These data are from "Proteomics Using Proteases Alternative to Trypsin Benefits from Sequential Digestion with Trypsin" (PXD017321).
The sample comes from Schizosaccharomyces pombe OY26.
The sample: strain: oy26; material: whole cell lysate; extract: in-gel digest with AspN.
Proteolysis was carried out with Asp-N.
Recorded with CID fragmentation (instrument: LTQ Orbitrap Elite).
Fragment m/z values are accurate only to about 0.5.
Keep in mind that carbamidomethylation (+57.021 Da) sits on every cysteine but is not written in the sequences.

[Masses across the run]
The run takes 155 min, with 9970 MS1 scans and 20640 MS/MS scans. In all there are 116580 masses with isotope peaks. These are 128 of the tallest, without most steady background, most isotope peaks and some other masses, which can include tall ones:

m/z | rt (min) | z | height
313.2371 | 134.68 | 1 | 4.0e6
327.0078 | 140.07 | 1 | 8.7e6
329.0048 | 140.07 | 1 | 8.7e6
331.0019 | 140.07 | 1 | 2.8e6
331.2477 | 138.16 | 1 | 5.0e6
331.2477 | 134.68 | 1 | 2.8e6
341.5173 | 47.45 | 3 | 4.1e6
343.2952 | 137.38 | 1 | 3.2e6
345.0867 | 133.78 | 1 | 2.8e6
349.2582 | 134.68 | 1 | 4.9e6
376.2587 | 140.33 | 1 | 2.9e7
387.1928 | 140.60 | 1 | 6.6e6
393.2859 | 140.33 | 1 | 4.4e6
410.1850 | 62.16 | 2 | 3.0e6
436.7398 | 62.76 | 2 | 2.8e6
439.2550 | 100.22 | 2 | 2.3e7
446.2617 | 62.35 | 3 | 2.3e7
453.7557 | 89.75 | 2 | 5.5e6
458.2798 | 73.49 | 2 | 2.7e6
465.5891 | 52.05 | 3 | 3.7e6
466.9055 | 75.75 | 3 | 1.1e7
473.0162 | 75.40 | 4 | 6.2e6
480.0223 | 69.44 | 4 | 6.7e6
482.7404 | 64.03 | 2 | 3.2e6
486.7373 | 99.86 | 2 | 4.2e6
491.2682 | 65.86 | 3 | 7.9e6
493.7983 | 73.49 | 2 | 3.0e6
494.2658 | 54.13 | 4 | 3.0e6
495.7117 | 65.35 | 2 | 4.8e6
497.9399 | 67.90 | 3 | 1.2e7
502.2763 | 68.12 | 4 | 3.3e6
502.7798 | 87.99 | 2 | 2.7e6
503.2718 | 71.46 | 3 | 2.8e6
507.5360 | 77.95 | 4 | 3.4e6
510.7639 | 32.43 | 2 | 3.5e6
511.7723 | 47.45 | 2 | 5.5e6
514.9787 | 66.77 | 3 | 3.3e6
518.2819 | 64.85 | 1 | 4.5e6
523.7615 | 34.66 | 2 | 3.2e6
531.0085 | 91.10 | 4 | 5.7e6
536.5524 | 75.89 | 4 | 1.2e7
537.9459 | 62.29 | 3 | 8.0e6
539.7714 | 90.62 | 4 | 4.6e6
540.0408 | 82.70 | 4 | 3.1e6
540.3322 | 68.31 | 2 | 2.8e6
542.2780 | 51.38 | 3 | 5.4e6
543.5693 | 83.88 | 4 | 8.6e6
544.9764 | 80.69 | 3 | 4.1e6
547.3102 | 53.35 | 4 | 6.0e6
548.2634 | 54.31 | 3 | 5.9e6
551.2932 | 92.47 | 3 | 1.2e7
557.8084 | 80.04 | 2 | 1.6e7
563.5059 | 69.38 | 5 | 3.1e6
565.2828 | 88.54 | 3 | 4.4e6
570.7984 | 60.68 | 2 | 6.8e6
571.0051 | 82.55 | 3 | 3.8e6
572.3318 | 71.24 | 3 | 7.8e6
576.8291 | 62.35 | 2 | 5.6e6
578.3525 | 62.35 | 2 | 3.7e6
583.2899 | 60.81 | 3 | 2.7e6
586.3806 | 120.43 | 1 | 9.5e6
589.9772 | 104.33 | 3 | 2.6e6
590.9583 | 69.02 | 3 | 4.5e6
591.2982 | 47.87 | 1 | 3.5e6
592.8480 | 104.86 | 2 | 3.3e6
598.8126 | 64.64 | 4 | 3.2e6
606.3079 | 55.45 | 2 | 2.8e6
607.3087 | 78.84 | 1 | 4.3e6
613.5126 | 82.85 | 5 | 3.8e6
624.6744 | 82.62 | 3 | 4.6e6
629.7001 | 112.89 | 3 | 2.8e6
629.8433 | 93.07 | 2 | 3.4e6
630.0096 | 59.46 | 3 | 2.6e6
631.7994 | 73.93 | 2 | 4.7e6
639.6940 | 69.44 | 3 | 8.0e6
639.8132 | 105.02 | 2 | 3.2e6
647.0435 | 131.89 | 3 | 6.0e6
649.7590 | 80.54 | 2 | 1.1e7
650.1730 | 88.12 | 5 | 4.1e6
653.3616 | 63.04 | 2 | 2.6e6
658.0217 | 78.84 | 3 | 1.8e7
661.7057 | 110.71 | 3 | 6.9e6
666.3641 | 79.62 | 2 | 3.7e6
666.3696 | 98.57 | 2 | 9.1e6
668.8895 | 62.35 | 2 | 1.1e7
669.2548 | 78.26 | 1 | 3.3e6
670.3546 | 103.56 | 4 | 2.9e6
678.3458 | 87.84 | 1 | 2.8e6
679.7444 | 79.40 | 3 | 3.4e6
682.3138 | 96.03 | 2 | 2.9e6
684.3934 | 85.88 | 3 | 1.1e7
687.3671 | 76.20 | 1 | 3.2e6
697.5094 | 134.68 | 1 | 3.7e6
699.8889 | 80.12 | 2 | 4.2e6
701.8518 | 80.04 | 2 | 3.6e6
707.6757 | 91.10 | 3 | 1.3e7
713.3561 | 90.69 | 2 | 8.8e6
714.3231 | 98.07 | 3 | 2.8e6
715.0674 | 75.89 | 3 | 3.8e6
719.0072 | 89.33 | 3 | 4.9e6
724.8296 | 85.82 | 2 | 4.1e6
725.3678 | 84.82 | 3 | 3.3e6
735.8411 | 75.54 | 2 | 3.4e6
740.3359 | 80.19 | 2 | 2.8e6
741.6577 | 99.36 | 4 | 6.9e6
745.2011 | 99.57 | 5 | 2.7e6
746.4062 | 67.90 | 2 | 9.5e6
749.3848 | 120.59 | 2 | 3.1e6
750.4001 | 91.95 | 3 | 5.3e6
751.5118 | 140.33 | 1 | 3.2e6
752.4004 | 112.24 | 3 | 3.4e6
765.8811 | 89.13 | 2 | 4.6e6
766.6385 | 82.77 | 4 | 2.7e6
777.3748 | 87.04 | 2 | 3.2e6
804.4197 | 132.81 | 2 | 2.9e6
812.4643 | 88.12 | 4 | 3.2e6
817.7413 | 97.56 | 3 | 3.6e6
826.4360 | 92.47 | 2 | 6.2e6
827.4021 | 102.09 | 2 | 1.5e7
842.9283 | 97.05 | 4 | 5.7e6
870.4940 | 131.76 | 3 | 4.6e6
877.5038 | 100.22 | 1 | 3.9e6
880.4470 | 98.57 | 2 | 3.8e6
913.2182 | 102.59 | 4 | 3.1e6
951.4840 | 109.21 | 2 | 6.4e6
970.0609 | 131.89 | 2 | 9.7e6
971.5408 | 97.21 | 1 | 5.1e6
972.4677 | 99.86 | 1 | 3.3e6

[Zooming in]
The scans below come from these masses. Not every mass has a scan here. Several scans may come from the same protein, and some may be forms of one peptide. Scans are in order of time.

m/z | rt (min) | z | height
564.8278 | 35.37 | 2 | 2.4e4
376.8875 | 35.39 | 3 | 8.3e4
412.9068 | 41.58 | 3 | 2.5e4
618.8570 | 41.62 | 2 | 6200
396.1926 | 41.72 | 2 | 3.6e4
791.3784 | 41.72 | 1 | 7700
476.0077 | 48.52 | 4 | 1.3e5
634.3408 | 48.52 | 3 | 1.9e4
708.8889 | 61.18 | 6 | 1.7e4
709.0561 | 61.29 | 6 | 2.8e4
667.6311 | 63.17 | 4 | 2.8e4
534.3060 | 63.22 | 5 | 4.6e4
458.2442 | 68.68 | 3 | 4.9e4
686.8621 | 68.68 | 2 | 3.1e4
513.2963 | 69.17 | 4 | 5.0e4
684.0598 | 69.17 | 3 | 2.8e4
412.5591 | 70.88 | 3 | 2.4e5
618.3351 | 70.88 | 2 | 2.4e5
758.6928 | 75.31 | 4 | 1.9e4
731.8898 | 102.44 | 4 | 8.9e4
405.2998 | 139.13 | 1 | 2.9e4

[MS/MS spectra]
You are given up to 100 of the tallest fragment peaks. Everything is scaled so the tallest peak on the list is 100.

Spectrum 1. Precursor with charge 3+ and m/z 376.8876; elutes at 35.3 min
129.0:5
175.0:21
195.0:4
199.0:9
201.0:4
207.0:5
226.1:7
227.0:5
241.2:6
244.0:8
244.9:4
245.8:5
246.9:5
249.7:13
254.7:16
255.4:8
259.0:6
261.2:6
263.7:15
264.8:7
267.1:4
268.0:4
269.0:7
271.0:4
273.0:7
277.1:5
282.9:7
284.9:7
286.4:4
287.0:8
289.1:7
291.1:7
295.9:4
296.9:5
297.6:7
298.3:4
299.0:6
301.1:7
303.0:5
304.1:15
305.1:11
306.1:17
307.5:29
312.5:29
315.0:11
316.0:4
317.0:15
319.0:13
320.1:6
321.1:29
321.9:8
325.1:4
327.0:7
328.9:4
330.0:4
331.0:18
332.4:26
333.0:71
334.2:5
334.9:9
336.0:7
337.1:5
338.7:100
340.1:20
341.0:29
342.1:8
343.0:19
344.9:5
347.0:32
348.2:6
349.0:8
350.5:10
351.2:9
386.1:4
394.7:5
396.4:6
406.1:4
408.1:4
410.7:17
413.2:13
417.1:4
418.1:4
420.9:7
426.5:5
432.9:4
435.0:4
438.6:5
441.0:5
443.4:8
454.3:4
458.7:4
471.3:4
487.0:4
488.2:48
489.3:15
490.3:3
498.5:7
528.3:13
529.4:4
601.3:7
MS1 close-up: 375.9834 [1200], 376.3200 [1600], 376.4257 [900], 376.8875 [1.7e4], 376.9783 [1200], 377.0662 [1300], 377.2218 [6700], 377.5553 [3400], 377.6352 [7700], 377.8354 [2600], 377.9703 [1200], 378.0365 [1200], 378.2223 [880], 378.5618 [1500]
Annotation: y1 +R 175.0, y2 +E 304.1, y4 +IA 488.2, y5 +L 601.3, y8^3+ +QRK 338.7, b2 +DQ 244.0, b4 +RK 528.3, b5^2+ +L 321.1, b7^2+ +IA 413.2, y4 iso1 489.3, b4 iso1 529.4
Ranked matches:
1. DQRKLIAER (secure, 99%)

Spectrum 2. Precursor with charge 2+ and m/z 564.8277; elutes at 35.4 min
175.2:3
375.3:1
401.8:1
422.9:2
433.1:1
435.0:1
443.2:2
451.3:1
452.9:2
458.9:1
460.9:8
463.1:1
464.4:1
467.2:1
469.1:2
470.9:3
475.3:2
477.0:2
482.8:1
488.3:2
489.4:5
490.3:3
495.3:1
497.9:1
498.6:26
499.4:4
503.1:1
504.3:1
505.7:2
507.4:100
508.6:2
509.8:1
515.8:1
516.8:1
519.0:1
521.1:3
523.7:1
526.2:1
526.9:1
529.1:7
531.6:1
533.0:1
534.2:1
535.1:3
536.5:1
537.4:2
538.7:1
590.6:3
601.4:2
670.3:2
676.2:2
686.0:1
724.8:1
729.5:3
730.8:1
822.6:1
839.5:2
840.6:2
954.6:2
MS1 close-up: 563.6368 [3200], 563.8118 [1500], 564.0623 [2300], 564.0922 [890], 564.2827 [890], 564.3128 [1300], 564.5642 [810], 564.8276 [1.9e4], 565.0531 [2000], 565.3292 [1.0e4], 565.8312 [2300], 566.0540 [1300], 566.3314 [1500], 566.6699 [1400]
Annotation: y1 +R 175.2, y5 601.4, y6 +K 729.5, y8^2+ +QR 507.4, y8-H2O^2+ 498.6
Ranked matches:
1. DQRKLIAER (secure, 99%)

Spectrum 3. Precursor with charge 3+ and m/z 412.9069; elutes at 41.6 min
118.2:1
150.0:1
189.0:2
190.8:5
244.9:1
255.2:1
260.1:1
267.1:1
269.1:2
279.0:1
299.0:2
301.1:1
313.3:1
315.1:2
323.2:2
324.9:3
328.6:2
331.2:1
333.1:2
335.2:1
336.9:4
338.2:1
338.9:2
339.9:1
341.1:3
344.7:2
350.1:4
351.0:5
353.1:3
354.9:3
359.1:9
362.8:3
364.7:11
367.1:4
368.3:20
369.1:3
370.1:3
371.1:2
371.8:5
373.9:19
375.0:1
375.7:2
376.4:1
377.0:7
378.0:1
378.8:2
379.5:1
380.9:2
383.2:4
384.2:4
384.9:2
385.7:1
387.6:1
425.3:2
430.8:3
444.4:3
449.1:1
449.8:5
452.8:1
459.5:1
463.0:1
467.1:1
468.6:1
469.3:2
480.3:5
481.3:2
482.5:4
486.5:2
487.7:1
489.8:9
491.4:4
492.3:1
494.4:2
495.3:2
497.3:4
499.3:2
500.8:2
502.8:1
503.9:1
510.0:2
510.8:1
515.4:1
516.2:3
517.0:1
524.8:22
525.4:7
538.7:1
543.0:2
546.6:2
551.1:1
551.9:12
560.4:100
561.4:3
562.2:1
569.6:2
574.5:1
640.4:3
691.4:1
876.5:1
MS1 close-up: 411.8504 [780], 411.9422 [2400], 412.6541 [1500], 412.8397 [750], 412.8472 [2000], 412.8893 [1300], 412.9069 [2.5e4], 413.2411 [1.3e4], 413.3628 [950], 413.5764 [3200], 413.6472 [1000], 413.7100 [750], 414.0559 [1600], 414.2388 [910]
Annotation: y2 +AV 189.0, y9^2+ 497.3, b8^2+ 489.8, b9^2+ +A 524.8, b10^2+ +A 560.4, b10^3+ 373.9
Ranked matches:
1. DKHVKQLQAAV (secure, 99%)

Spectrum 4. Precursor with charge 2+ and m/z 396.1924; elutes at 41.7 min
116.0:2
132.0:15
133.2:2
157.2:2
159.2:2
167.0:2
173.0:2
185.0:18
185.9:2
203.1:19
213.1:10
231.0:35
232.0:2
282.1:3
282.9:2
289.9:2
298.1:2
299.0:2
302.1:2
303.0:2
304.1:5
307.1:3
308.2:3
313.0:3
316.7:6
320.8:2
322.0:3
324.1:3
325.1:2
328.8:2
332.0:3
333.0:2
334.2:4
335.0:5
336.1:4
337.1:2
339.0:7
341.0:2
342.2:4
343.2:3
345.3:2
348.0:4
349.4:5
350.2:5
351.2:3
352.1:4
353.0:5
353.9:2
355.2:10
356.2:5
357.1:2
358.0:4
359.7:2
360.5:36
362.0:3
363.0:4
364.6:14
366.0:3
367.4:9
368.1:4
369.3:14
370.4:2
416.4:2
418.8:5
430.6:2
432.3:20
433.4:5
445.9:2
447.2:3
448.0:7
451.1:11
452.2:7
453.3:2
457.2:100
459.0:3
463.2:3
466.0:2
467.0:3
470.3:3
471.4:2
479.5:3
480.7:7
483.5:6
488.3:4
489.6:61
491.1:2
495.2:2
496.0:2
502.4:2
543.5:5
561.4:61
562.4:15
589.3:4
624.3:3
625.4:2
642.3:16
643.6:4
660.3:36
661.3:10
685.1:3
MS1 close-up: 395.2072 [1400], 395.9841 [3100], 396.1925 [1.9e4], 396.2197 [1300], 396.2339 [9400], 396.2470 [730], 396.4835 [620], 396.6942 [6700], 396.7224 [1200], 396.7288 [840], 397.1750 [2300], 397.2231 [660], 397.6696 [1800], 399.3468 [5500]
Annotation: y1 +L 132.0, y4 +KTA 432.3, y5 +E 561.4, b2 +DD 231.0, b4 +EK 488.3, b5 +T 589.3, b6 +A 660.3, y2-H2O 185.0, b2-H2O 213.1, b3-H2O 342.2, b6-H2O 642.3, y2 or a2 203.1, y4 iso1 433.4, y5 iso1 562.4, b6 iso1 661.3
Ranked matches:
1. DDEKTAL (secure, 99%)

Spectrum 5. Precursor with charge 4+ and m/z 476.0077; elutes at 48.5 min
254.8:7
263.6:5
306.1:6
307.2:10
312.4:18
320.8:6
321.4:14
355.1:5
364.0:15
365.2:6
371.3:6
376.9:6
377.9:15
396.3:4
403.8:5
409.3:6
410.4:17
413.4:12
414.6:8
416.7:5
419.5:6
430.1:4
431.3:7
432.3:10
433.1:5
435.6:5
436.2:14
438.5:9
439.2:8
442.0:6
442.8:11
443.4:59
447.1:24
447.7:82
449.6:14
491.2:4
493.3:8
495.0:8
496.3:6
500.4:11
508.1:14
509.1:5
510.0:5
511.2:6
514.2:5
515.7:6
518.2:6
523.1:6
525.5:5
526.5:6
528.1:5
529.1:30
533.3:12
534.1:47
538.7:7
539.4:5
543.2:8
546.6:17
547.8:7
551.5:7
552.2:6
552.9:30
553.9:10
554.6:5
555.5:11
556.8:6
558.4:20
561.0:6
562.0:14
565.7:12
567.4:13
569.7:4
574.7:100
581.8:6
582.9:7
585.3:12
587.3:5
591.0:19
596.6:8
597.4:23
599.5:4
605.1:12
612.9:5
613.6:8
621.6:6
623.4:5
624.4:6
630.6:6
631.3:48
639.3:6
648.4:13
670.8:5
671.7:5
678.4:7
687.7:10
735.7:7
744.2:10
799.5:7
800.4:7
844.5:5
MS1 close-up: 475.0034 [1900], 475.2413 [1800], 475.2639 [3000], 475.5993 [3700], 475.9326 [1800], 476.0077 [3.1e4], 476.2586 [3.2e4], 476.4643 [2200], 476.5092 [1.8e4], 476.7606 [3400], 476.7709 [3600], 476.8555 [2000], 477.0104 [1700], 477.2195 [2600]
Annotation: y4 432.3, y10^2+ 574.7, y11^2+ +I 631.3, y12^2+ +L 687.7, b5^2+ 321.4, b7^2+ +IA 413.4, b10^2+ +ERD 613.6, b11^3+ +D 447.7
Ranked matches:
1. DQRKLIAERDDEKTAL (secure, 99%)

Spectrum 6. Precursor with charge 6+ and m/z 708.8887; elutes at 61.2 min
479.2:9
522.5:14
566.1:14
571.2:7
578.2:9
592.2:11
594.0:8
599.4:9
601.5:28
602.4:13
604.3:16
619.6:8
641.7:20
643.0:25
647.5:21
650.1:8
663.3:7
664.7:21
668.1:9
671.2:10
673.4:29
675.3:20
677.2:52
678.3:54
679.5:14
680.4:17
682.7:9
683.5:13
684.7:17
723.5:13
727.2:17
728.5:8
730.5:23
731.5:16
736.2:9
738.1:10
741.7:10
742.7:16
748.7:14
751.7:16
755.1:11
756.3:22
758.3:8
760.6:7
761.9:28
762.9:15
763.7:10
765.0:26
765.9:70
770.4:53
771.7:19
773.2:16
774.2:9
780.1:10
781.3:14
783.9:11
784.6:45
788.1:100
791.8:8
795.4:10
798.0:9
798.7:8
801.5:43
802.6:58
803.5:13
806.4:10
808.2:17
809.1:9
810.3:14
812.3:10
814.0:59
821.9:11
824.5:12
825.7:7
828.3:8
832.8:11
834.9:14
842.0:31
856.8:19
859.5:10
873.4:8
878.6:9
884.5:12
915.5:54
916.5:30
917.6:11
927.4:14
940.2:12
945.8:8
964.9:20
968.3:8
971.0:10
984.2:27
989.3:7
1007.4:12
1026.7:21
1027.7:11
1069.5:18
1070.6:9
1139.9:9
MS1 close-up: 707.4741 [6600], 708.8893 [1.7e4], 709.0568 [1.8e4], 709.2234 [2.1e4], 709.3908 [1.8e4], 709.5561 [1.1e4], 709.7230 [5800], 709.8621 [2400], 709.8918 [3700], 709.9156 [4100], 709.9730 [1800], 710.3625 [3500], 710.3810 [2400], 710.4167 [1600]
Annotation: y5 601.5, y6 +E 730.5, y7 +A 801.5, y8 +N 915.5, y23^3+ 814.0, b20^3+ 770.4, y5 iso1 602.4, y8 iso1 916.5
Ranked matches:
1. DAKINEAKKRFNEHKEKLGAIRGGGSLQEKNAELRAEL (probable, 95%)

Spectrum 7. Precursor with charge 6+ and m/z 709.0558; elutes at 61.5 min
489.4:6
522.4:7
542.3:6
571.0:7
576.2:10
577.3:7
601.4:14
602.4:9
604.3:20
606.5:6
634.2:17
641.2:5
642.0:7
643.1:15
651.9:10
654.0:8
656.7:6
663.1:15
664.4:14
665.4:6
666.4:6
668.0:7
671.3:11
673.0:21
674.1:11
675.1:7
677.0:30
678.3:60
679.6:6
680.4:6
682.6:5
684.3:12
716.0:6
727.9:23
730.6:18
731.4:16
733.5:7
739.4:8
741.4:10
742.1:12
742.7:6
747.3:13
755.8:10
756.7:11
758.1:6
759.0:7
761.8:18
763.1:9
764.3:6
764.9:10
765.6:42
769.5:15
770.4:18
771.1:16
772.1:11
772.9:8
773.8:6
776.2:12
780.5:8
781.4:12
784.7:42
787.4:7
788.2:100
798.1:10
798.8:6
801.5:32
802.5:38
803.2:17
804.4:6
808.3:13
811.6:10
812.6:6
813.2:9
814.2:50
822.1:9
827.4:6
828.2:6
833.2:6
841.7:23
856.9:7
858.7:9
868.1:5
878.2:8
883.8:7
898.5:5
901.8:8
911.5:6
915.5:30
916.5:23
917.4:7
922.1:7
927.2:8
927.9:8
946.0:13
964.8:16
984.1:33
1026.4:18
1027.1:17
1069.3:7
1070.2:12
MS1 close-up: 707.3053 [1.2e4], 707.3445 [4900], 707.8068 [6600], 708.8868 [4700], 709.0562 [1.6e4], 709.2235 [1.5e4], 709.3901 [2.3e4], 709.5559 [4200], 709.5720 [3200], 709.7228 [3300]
Annotation: y5 601.4, y6 +E 730.6, y7 +A 801.5, y8 +N 915.5, y23^3+ 814.2, b5 542.3, b6 +E 671.3, b14^2+ 841.7, y8 iso1 916.5
Ranked matches:
1. DAKINEAKKRFNEHKEKLGAIRGGGSLQEKNAELRAEL isolated at M+1 (probable, 95%)

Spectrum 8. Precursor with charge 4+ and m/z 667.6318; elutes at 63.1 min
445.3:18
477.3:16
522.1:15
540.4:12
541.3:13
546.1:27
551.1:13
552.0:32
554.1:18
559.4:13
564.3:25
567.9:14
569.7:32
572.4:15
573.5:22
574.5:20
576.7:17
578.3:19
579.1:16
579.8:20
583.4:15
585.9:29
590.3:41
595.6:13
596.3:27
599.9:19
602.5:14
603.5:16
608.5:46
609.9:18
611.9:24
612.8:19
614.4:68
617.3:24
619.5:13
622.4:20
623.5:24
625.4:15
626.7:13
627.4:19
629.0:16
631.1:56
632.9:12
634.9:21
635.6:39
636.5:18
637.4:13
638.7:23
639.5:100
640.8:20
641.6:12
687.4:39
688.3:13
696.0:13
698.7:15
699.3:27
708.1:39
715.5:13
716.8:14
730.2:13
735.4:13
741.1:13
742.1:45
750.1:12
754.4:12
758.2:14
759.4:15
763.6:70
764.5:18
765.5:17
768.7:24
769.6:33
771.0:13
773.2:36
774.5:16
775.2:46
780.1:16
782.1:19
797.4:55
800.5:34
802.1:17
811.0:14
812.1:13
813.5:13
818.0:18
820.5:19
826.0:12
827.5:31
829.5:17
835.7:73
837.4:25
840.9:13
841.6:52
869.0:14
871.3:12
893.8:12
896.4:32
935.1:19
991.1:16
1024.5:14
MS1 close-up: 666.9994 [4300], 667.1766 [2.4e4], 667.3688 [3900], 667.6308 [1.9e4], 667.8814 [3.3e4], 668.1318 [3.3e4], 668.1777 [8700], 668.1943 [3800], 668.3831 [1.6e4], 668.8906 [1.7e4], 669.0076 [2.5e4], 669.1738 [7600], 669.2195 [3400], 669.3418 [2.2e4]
Annotation: y4 445.3, y5 +K 573.5, y6 +N 687.4, y7 +I 800.5, b14^2+ 763.6, b15^2+ +Q 827.5, b18^2+ +TLI 991.1, b20^3+ +NK 742.1, b13^2+ or b19^3+ 699.3, y6 iso1 688.3
Ranked matches:
1. DNIRNAQAAIRSSKQTLINKVKAQ (secure, 99%)

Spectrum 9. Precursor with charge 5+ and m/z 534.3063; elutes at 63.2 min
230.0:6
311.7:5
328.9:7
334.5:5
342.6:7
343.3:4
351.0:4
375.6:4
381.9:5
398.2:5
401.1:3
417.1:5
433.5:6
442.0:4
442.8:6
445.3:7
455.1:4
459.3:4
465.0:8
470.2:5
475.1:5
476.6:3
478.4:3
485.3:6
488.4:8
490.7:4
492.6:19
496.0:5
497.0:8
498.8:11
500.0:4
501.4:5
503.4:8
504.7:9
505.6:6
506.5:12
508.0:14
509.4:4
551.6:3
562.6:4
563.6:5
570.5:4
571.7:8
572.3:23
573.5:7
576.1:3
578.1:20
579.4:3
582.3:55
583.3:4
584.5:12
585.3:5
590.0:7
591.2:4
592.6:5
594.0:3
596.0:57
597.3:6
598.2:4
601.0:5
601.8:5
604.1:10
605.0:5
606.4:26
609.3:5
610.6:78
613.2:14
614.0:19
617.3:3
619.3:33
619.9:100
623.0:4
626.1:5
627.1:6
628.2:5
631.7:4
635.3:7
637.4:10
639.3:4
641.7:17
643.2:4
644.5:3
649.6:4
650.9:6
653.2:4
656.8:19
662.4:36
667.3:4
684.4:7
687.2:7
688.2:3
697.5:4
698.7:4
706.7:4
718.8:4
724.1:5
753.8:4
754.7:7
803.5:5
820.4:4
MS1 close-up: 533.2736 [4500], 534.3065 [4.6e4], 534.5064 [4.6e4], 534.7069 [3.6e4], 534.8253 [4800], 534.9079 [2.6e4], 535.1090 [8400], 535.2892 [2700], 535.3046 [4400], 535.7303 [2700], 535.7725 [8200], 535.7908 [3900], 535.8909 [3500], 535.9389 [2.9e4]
Annotation: y4 445.3, y9^2+ 508.0, y16^3+ 596.0, y17^3+ +A 619.9, y18^3+ +Q 662.4, b2 +DN 230.0, b5 +IRN 613.2, b6 +A 684.4, y15^3+ or y10^2+ 572.3
Ranked matches:
1. DNIRNAQAAIRSSKQTLINKVKAQ (secure, 99%)

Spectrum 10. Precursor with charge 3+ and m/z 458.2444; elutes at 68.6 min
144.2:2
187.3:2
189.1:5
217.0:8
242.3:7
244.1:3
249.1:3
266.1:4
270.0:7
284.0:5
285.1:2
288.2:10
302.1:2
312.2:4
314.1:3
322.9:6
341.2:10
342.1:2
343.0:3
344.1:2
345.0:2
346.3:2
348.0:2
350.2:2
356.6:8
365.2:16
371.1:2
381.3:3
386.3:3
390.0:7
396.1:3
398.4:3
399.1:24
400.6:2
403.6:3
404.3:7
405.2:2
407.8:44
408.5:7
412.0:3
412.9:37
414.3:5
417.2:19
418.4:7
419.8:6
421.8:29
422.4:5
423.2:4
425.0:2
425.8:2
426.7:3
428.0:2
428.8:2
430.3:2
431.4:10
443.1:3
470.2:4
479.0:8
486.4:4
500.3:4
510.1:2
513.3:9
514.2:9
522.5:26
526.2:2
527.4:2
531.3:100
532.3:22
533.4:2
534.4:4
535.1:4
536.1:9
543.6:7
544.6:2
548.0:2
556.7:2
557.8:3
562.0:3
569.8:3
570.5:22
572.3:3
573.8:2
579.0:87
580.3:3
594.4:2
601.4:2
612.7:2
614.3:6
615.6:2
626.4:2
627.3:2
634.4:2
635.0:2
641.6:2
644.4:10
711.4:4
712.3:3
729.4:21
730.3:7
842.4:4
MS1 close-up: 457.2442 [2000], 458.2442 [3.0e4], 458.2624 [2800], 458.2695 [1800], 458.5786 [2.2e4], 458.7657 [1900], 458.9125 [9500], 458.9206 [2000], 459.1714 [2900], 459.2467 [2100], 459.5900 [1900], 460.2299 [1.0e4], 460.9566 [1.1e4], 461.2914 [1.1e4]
Annotation: y2 +LR 288.2, y3 +E 417.2, y4 +N 531.3, y5 +L 644.4, y8^2+ +RNE 522.5, y9^2+ +I 579.0, b2 +DT 217.0, b6 729.4, b6^2+ 365.2, b7 +L 842.4, b7^2+ 421.8, y4-NH3 514.2, b7-H2O^2+ 412.9, a2 189.1, y8-H2O^2+ or y4-H2O 513.3, y3 iso1 418.4, y4 iso1 532.3, b6 iso1 730.3
Ranked matches:
1. DTIRNELNELR (secure, 99%)

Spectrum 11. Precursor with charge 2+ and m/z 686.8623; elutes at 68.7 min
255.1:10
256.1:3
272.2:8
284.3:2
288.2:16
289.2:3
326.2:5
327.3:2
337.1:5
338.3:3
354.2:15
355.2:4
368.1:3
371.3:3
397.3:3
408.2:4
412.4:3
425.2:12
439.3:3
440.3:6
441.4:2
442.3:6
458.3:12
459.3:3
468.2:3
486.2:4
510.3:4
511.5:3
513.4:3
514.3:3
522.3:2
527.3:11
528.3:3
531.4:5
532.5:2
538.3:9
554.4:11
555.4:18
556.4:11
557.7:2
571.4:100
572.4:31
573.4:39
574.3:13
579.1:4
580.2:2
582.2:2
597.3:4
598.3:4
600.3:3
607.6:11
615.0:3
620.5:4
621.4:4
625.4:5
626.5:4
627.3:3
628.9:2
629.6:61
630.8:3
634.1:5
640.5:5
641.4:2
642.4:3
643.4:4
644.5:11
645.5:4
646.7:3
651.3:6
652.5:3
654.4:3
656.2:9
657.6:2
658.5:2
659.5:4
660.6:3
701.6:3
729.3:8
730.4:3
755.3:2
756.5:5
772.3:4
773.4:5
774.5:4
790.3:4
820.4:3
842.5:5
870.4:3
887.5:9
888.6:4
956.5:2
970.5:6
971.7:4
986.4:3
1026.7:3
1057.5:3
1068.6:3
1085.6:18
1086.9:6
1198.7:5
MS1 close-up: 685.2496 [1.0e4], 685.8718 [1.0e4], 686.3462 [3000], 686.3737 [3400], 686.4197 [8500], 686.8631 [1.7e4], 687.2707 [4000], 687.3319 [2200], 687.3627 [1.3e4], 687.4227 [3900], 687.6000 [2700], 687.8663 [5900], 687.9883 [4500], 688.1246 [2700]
The same neutral mass as scan 10, in a different charge state and at about the same time. Recurring here: scan 10's b6, b7, y2, y4 and y5.
Annotation: y2 +LR 288.2, y4 +NE 531.4, y5 +L 644.5, y6 +E 773.4, y7 +N 887.5, y10^2+ +TIR 629.6, b4 486.2, b5 +N 600.3, b6 +E 729.3, b7 +L 842.5, b8 +N 956.5, b9 +E 1085.6, b10 +L 1198.7, y6-NH3 756.5, b4-H2O 468.2, b9-NH3 1068.6, a4 458.3, y5 iso1 645.5, b6 iso1 730.4, y7 iso1 888.6
Ranked matches:
1. DTIRNELNELR (secure, 99%)

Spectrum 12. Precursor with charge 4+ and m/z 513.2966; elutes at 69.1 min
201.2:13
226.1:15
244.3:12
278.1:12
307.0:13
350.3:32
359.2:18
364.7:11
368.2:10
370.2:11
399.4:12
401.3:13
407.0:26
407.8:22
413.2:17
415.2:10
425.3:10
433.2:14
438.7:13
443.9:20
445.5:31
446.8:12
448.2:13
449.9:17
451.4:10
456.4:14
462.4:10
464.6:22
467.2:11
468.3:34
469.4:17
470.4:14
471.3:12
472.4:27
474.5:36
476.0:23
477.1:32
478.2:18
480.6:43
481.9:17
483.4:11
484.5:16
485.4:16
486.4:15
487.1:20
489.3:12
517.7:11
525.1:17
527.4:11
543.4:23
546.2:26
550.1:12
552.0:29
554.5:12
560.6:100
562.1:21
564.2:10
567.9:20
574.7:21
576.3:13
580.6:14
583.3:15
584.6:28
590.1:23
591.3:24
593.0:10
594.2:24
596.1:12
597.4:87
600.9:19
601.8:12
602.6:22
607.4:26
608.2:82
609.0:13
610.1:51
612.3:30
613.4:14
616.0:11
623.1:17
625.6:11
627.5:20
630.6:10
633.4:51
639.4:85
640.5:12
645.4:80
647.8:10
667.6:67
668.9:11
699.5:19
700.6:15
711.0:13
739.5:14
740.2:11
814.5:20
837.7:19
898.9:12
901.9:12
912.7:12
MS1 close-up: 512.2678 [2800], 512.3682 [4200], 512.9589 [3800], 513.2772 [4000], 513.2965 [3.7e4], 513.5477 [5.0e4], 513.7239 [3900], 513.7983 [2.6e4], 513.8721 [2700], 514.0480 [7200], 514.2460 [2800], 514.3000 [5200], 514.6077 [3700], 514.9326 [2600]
Against scan 3, this peptide measures about 813.46 Da heavier. Shared peaks include scan 3's b9^2+ and b10^2+. Shifted by that mass, divided by the ion's charge: scan 3's b10^3+ to 645.4 (b18^3+ here).
Annotation: y3 +KIV 359.2, y4 +L 472.4, y6 +GT 630.6, b2 +DK 244.3, b9^2+ 525.1, b9^3+ 350.3, b10^2+ +A 560.6, b11^2+ +V 610.1, b12^2+ +D 667.6, b12^3+ 445.5, b13^2+ +S 711.0, b13^3+ 474.5, b14^2+ +G 739.5, b18^3+ 645.4, b4 or b8-H2O^2+ 480.6
Ranked matches:
1. DKHVKQLQAAVDSGTLKIV (secure, 99%)

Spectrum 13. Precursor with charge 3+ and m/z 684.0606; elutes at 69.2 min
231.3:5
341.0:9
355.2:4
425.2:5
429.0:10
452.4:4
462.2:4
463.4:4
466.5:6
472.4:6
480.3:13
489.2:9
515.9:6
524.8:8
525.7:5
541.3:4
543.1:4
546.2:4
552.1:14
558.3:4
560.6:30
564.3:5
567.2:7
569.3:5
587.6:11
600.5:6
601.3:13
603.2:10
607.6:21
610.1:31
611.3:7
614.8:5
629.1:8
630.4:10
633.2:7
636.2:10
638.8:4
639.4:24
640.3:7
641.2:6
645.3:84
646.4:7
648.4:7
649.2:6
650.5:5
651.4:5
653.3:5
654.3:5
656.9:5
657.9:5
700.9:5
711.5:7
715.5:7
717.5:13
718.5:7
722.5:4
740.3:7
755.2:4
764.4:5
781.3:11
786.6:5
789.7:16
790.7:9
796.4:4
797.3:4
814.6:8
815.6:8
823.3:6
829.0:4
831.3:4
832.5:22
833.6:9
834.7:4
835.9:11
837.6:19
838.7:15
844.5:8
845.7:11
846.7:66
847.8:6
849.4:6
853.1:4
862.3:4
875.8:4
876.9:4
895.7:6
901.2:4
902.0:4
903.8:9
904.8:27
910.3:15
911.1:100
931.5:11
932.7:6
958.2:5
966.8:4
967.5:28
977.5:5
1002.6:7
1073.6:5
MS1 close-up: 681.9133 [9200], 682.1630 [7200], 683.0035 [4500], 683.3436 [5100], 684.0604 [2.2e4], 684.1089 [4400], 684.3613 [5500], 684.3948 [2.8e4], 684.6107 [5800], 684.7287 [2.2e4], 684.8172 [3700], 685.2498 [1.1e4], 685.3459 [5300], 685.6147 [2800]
The same neutral mass as scan 12, in a different charge state and at about the same time. The peaks in common include that scan's b9^2+, b10^2+, b11^2+, b18^3+, y4 and y6.
Annotation: y4 472.4, y6 +GT 630.4, y7 +S 717.5, y8 +D 832.5, y9 +V 931.5, y10 +A 1002.6, y11 +A 1073.6, y16^2+ 835.9, y17^2+ +H 903.8, y17^3+ 603.2, b4 480.3, b8 977.5, b8^2+ 489.2, b9^2+ +A 524.8, b10^2+ +A 560.6, b11^2+ +V 610.1, b16^2+ 846.7, b17^3+ +K 607.6, b18^2+ +I 967.5, b18^3+ 645.3, b16-H2O^2+ 837.6, y8 iso1 833.6, y9 iso1 932.7
Ranked matches:
1. DKHVKQLQAAVDSGTLKIV (secure, 99%)

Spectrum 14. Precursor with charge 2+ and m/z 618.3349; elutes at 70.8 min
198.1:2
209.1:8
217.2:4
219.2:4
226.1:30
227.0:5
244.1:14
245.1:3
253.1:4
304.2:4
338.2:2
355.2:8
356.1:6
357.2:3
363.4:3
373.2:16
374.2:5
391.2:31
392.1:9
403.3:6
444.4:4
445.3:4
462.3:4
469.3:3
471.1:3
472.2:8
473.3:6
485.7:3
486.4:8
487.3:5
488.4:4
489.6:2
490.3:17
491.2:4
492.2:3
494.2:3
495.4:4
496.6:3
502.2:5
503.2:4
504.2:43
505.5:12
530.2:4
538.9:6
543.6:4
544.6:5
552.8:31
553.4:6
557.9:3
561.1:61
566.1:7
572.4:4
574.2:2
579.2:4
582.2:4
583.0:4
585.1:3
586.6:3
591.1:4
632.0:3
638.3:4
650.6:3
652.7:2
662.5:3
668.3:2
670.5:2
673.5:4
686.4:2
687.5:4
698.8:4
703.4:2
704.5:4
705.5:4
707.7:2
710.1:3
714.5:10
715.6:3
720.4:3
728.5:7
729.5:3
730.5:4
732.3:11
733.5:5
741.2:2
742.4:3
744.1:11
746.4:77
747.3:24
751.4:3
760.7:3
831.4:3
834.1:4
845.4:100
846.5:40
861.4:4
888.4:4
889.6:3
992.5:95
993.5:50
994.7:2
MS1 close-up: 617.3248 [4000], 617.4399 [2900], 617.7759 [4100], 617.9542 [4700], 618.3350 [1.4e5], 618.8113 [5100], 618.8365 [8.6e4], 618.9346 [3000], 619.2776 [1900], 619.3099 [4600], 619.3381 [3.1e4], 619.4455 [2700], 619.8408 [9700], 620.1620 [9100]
Annotation: y4 504.2, y6 +EI 746.4, y7 +V 845.4, y8 +F 992.5, y9^2+ +K 561.1, b2 +DK 244.1, b3 +F 391.2, b4 +V 490.3, b6 +EI 732.3, b7 +R 888.4, b9^2+ +SE 552.8, b2-H2O 226.1, b3-H2O 373.2, b4-H2O 472.2, a4 462.3, b3 iso1 392.1, b4 iso1 491.2, b6 iso1 733.5, y6 iso1 747.3, y7 iso1 846.5, b7 iso1 889.6, y8 iso1 993.5
Ranked matches:
1. DKFVEIRSEL (secure, 99%)

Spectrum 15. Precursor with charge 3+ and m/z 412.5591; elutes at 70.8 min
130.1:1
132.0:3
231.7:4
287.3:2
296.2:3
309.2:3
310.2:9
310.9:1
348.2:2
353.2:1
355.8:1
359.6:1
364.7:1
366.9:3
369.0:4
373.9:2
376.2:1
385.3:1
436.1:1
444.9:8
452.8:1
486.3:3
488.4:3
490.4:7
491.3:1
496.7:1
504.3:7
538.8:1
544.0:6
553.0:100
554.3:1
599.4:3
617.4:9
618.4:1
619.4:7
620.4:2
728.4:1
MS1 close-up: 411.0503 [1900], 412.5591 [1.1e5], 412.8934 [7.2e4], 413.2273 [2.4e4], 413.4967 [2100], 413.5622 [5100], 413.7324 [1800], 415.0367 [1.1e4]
Same neutral mass as scan 14, at another charge and at about the same time. The peaks in common include scan 14's b4, b9^2+ and y4.
Annotation: y1 +L 132.0, y4 +RSE 504.3, y5 +I 617.4, y5^2+ 309.2, b4 490.4, b5 +E 619.4, b5^2+ 310.2, b6^2+ +I 366.9, b7^2+ +R 444.9, b9^2+ +SE 553.0, y4-H2O 486.3, y5-H2O 599.4, b9-H2O^2+ 544.0, b4 iso1 491.3, y5 iso1 618.4, b5 iso1 620.4
Ranked matches:
1. DKFVEIRSEL (secure, 99%)

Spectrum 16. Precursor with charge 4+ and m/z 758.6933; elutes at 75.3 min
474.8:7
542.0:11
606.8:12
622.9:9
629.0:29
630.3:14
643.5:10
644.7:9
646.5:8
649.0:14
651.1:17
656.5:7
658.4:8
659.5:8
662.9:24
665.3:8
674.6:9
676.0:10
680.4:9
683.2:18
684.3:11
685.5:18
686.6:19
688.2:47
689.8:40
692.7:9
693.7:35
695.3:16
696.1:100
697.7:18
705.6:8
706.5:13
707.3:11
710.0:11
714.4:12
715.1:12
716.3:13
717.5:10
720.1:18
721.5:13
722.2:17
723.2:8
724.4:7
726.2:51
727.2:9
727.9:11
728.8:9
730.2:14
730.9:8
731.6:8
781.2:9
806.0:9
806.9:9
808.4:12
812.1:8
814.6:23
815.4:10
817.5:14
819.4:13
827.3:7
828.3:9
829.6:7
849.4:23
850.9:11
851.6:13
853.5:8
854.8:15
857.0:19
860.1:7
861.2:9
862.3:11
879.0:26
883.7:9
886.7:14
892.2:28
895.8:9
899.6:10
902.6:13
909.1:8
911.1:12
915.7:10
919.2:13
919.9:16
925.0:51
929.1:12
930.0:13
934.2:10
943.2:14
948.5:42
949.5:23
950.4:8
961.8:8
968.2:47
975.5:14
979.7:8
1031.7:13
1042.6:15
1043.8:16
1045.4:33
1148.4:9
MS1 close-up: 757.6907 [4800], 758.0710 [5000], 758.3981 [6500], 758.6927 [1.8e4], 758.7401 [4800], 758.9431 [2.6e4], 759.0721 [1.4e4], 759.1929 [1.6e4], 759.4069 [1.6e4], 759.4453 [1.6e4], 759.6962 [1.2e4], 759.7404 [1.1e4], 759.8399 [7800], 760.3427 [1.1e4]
Annotation: y7 851.6, y8 +P 948.5, y8^2+ 474.8, y16^2+ 911.1, y17^2+ +E 975.5, y18^3+ +K 693.7, b14^2+ 814.6, b18^2+ 1042.6, y15^2+ or y22^3+ 854.8, y8 iso1 949.5
Ranked matches:
1. DELLKKKVKELTAMKKTVPFKSEVEL (secure, 99%)

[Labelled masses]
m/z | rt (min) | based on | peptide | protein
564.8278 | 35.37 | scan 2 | DQRKLIAER | SPAC458.02c
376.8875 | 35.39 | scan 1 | DQRKLIAER | SPAC458.02c
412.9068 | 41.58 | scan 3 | DKHVKQLQAAV | SPAC458.02c
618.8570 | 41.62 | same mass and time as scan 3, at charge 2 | DKHVKQLQAAV | SPAC458.02c
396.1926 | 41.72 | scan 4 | DDEKTAL | SPAC458.02c
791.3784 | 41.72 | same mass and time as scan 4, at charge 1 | DDEKTAL | SPAC458.02c
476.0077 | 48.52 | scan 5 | DQRKLIAERDDEKTAL | SPAC458.02c
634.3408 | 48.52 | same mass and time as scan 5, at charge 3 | DQRKLIAERDDEKTAL | SPAC458.02c
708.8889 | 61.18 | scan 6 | DAKINEAKKRFNEHKEKLGAIRGGGSLQEKNAELRAEL | SPAC458.02c
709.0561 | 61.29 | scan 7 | DAKINEAKKRFNEHKEKLGAIRGGGSLQEKNAELRAEL isolated at M+1 | SPAC458.02c
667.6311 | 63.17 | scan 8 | DNIRNAQAAIRSSKQTLINKVKAQ | SPAC458.02c
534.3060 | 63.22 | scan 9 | DNIRNAQAAIRSSKQTLINKVKAQ | SPAC458.02c
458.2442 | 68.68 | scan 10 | DTIRNELNELR | SPAC458.02c
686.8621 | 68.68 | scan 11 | DTIRNELNELR | SPAC458.02c
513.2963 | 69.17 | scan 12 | DKHVKQLQAAVDSGTLKIV | SPAC458.02c
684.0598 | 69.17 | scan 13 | DKHVKQLQAAVDSGTLKIV | SPAC458.02c
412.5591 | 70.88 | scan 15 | DKFVEIRSEL | SPAC458.02c
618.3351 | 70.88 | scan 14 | DKFVEIRSEL | SPAC458.02c
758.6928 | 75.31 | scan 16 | DELLKKKVKELTAMKKTVPFKSEVEL | SPAC458.02c
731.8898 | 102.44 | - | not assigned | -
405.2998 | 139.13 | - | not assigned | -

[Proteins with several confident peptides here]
- Scans 1, 2, 3, 4, 5, 6, 7, 8, 9, 10, 11, 12, 13, 14, 15 and 16: 10 peptides of Uncharacterized protein C458.02c (SPAC458.02c, Q9P3W6). These scans cover residues 22-128, 158-168, 181-190 and 203-218 of its 468 residues.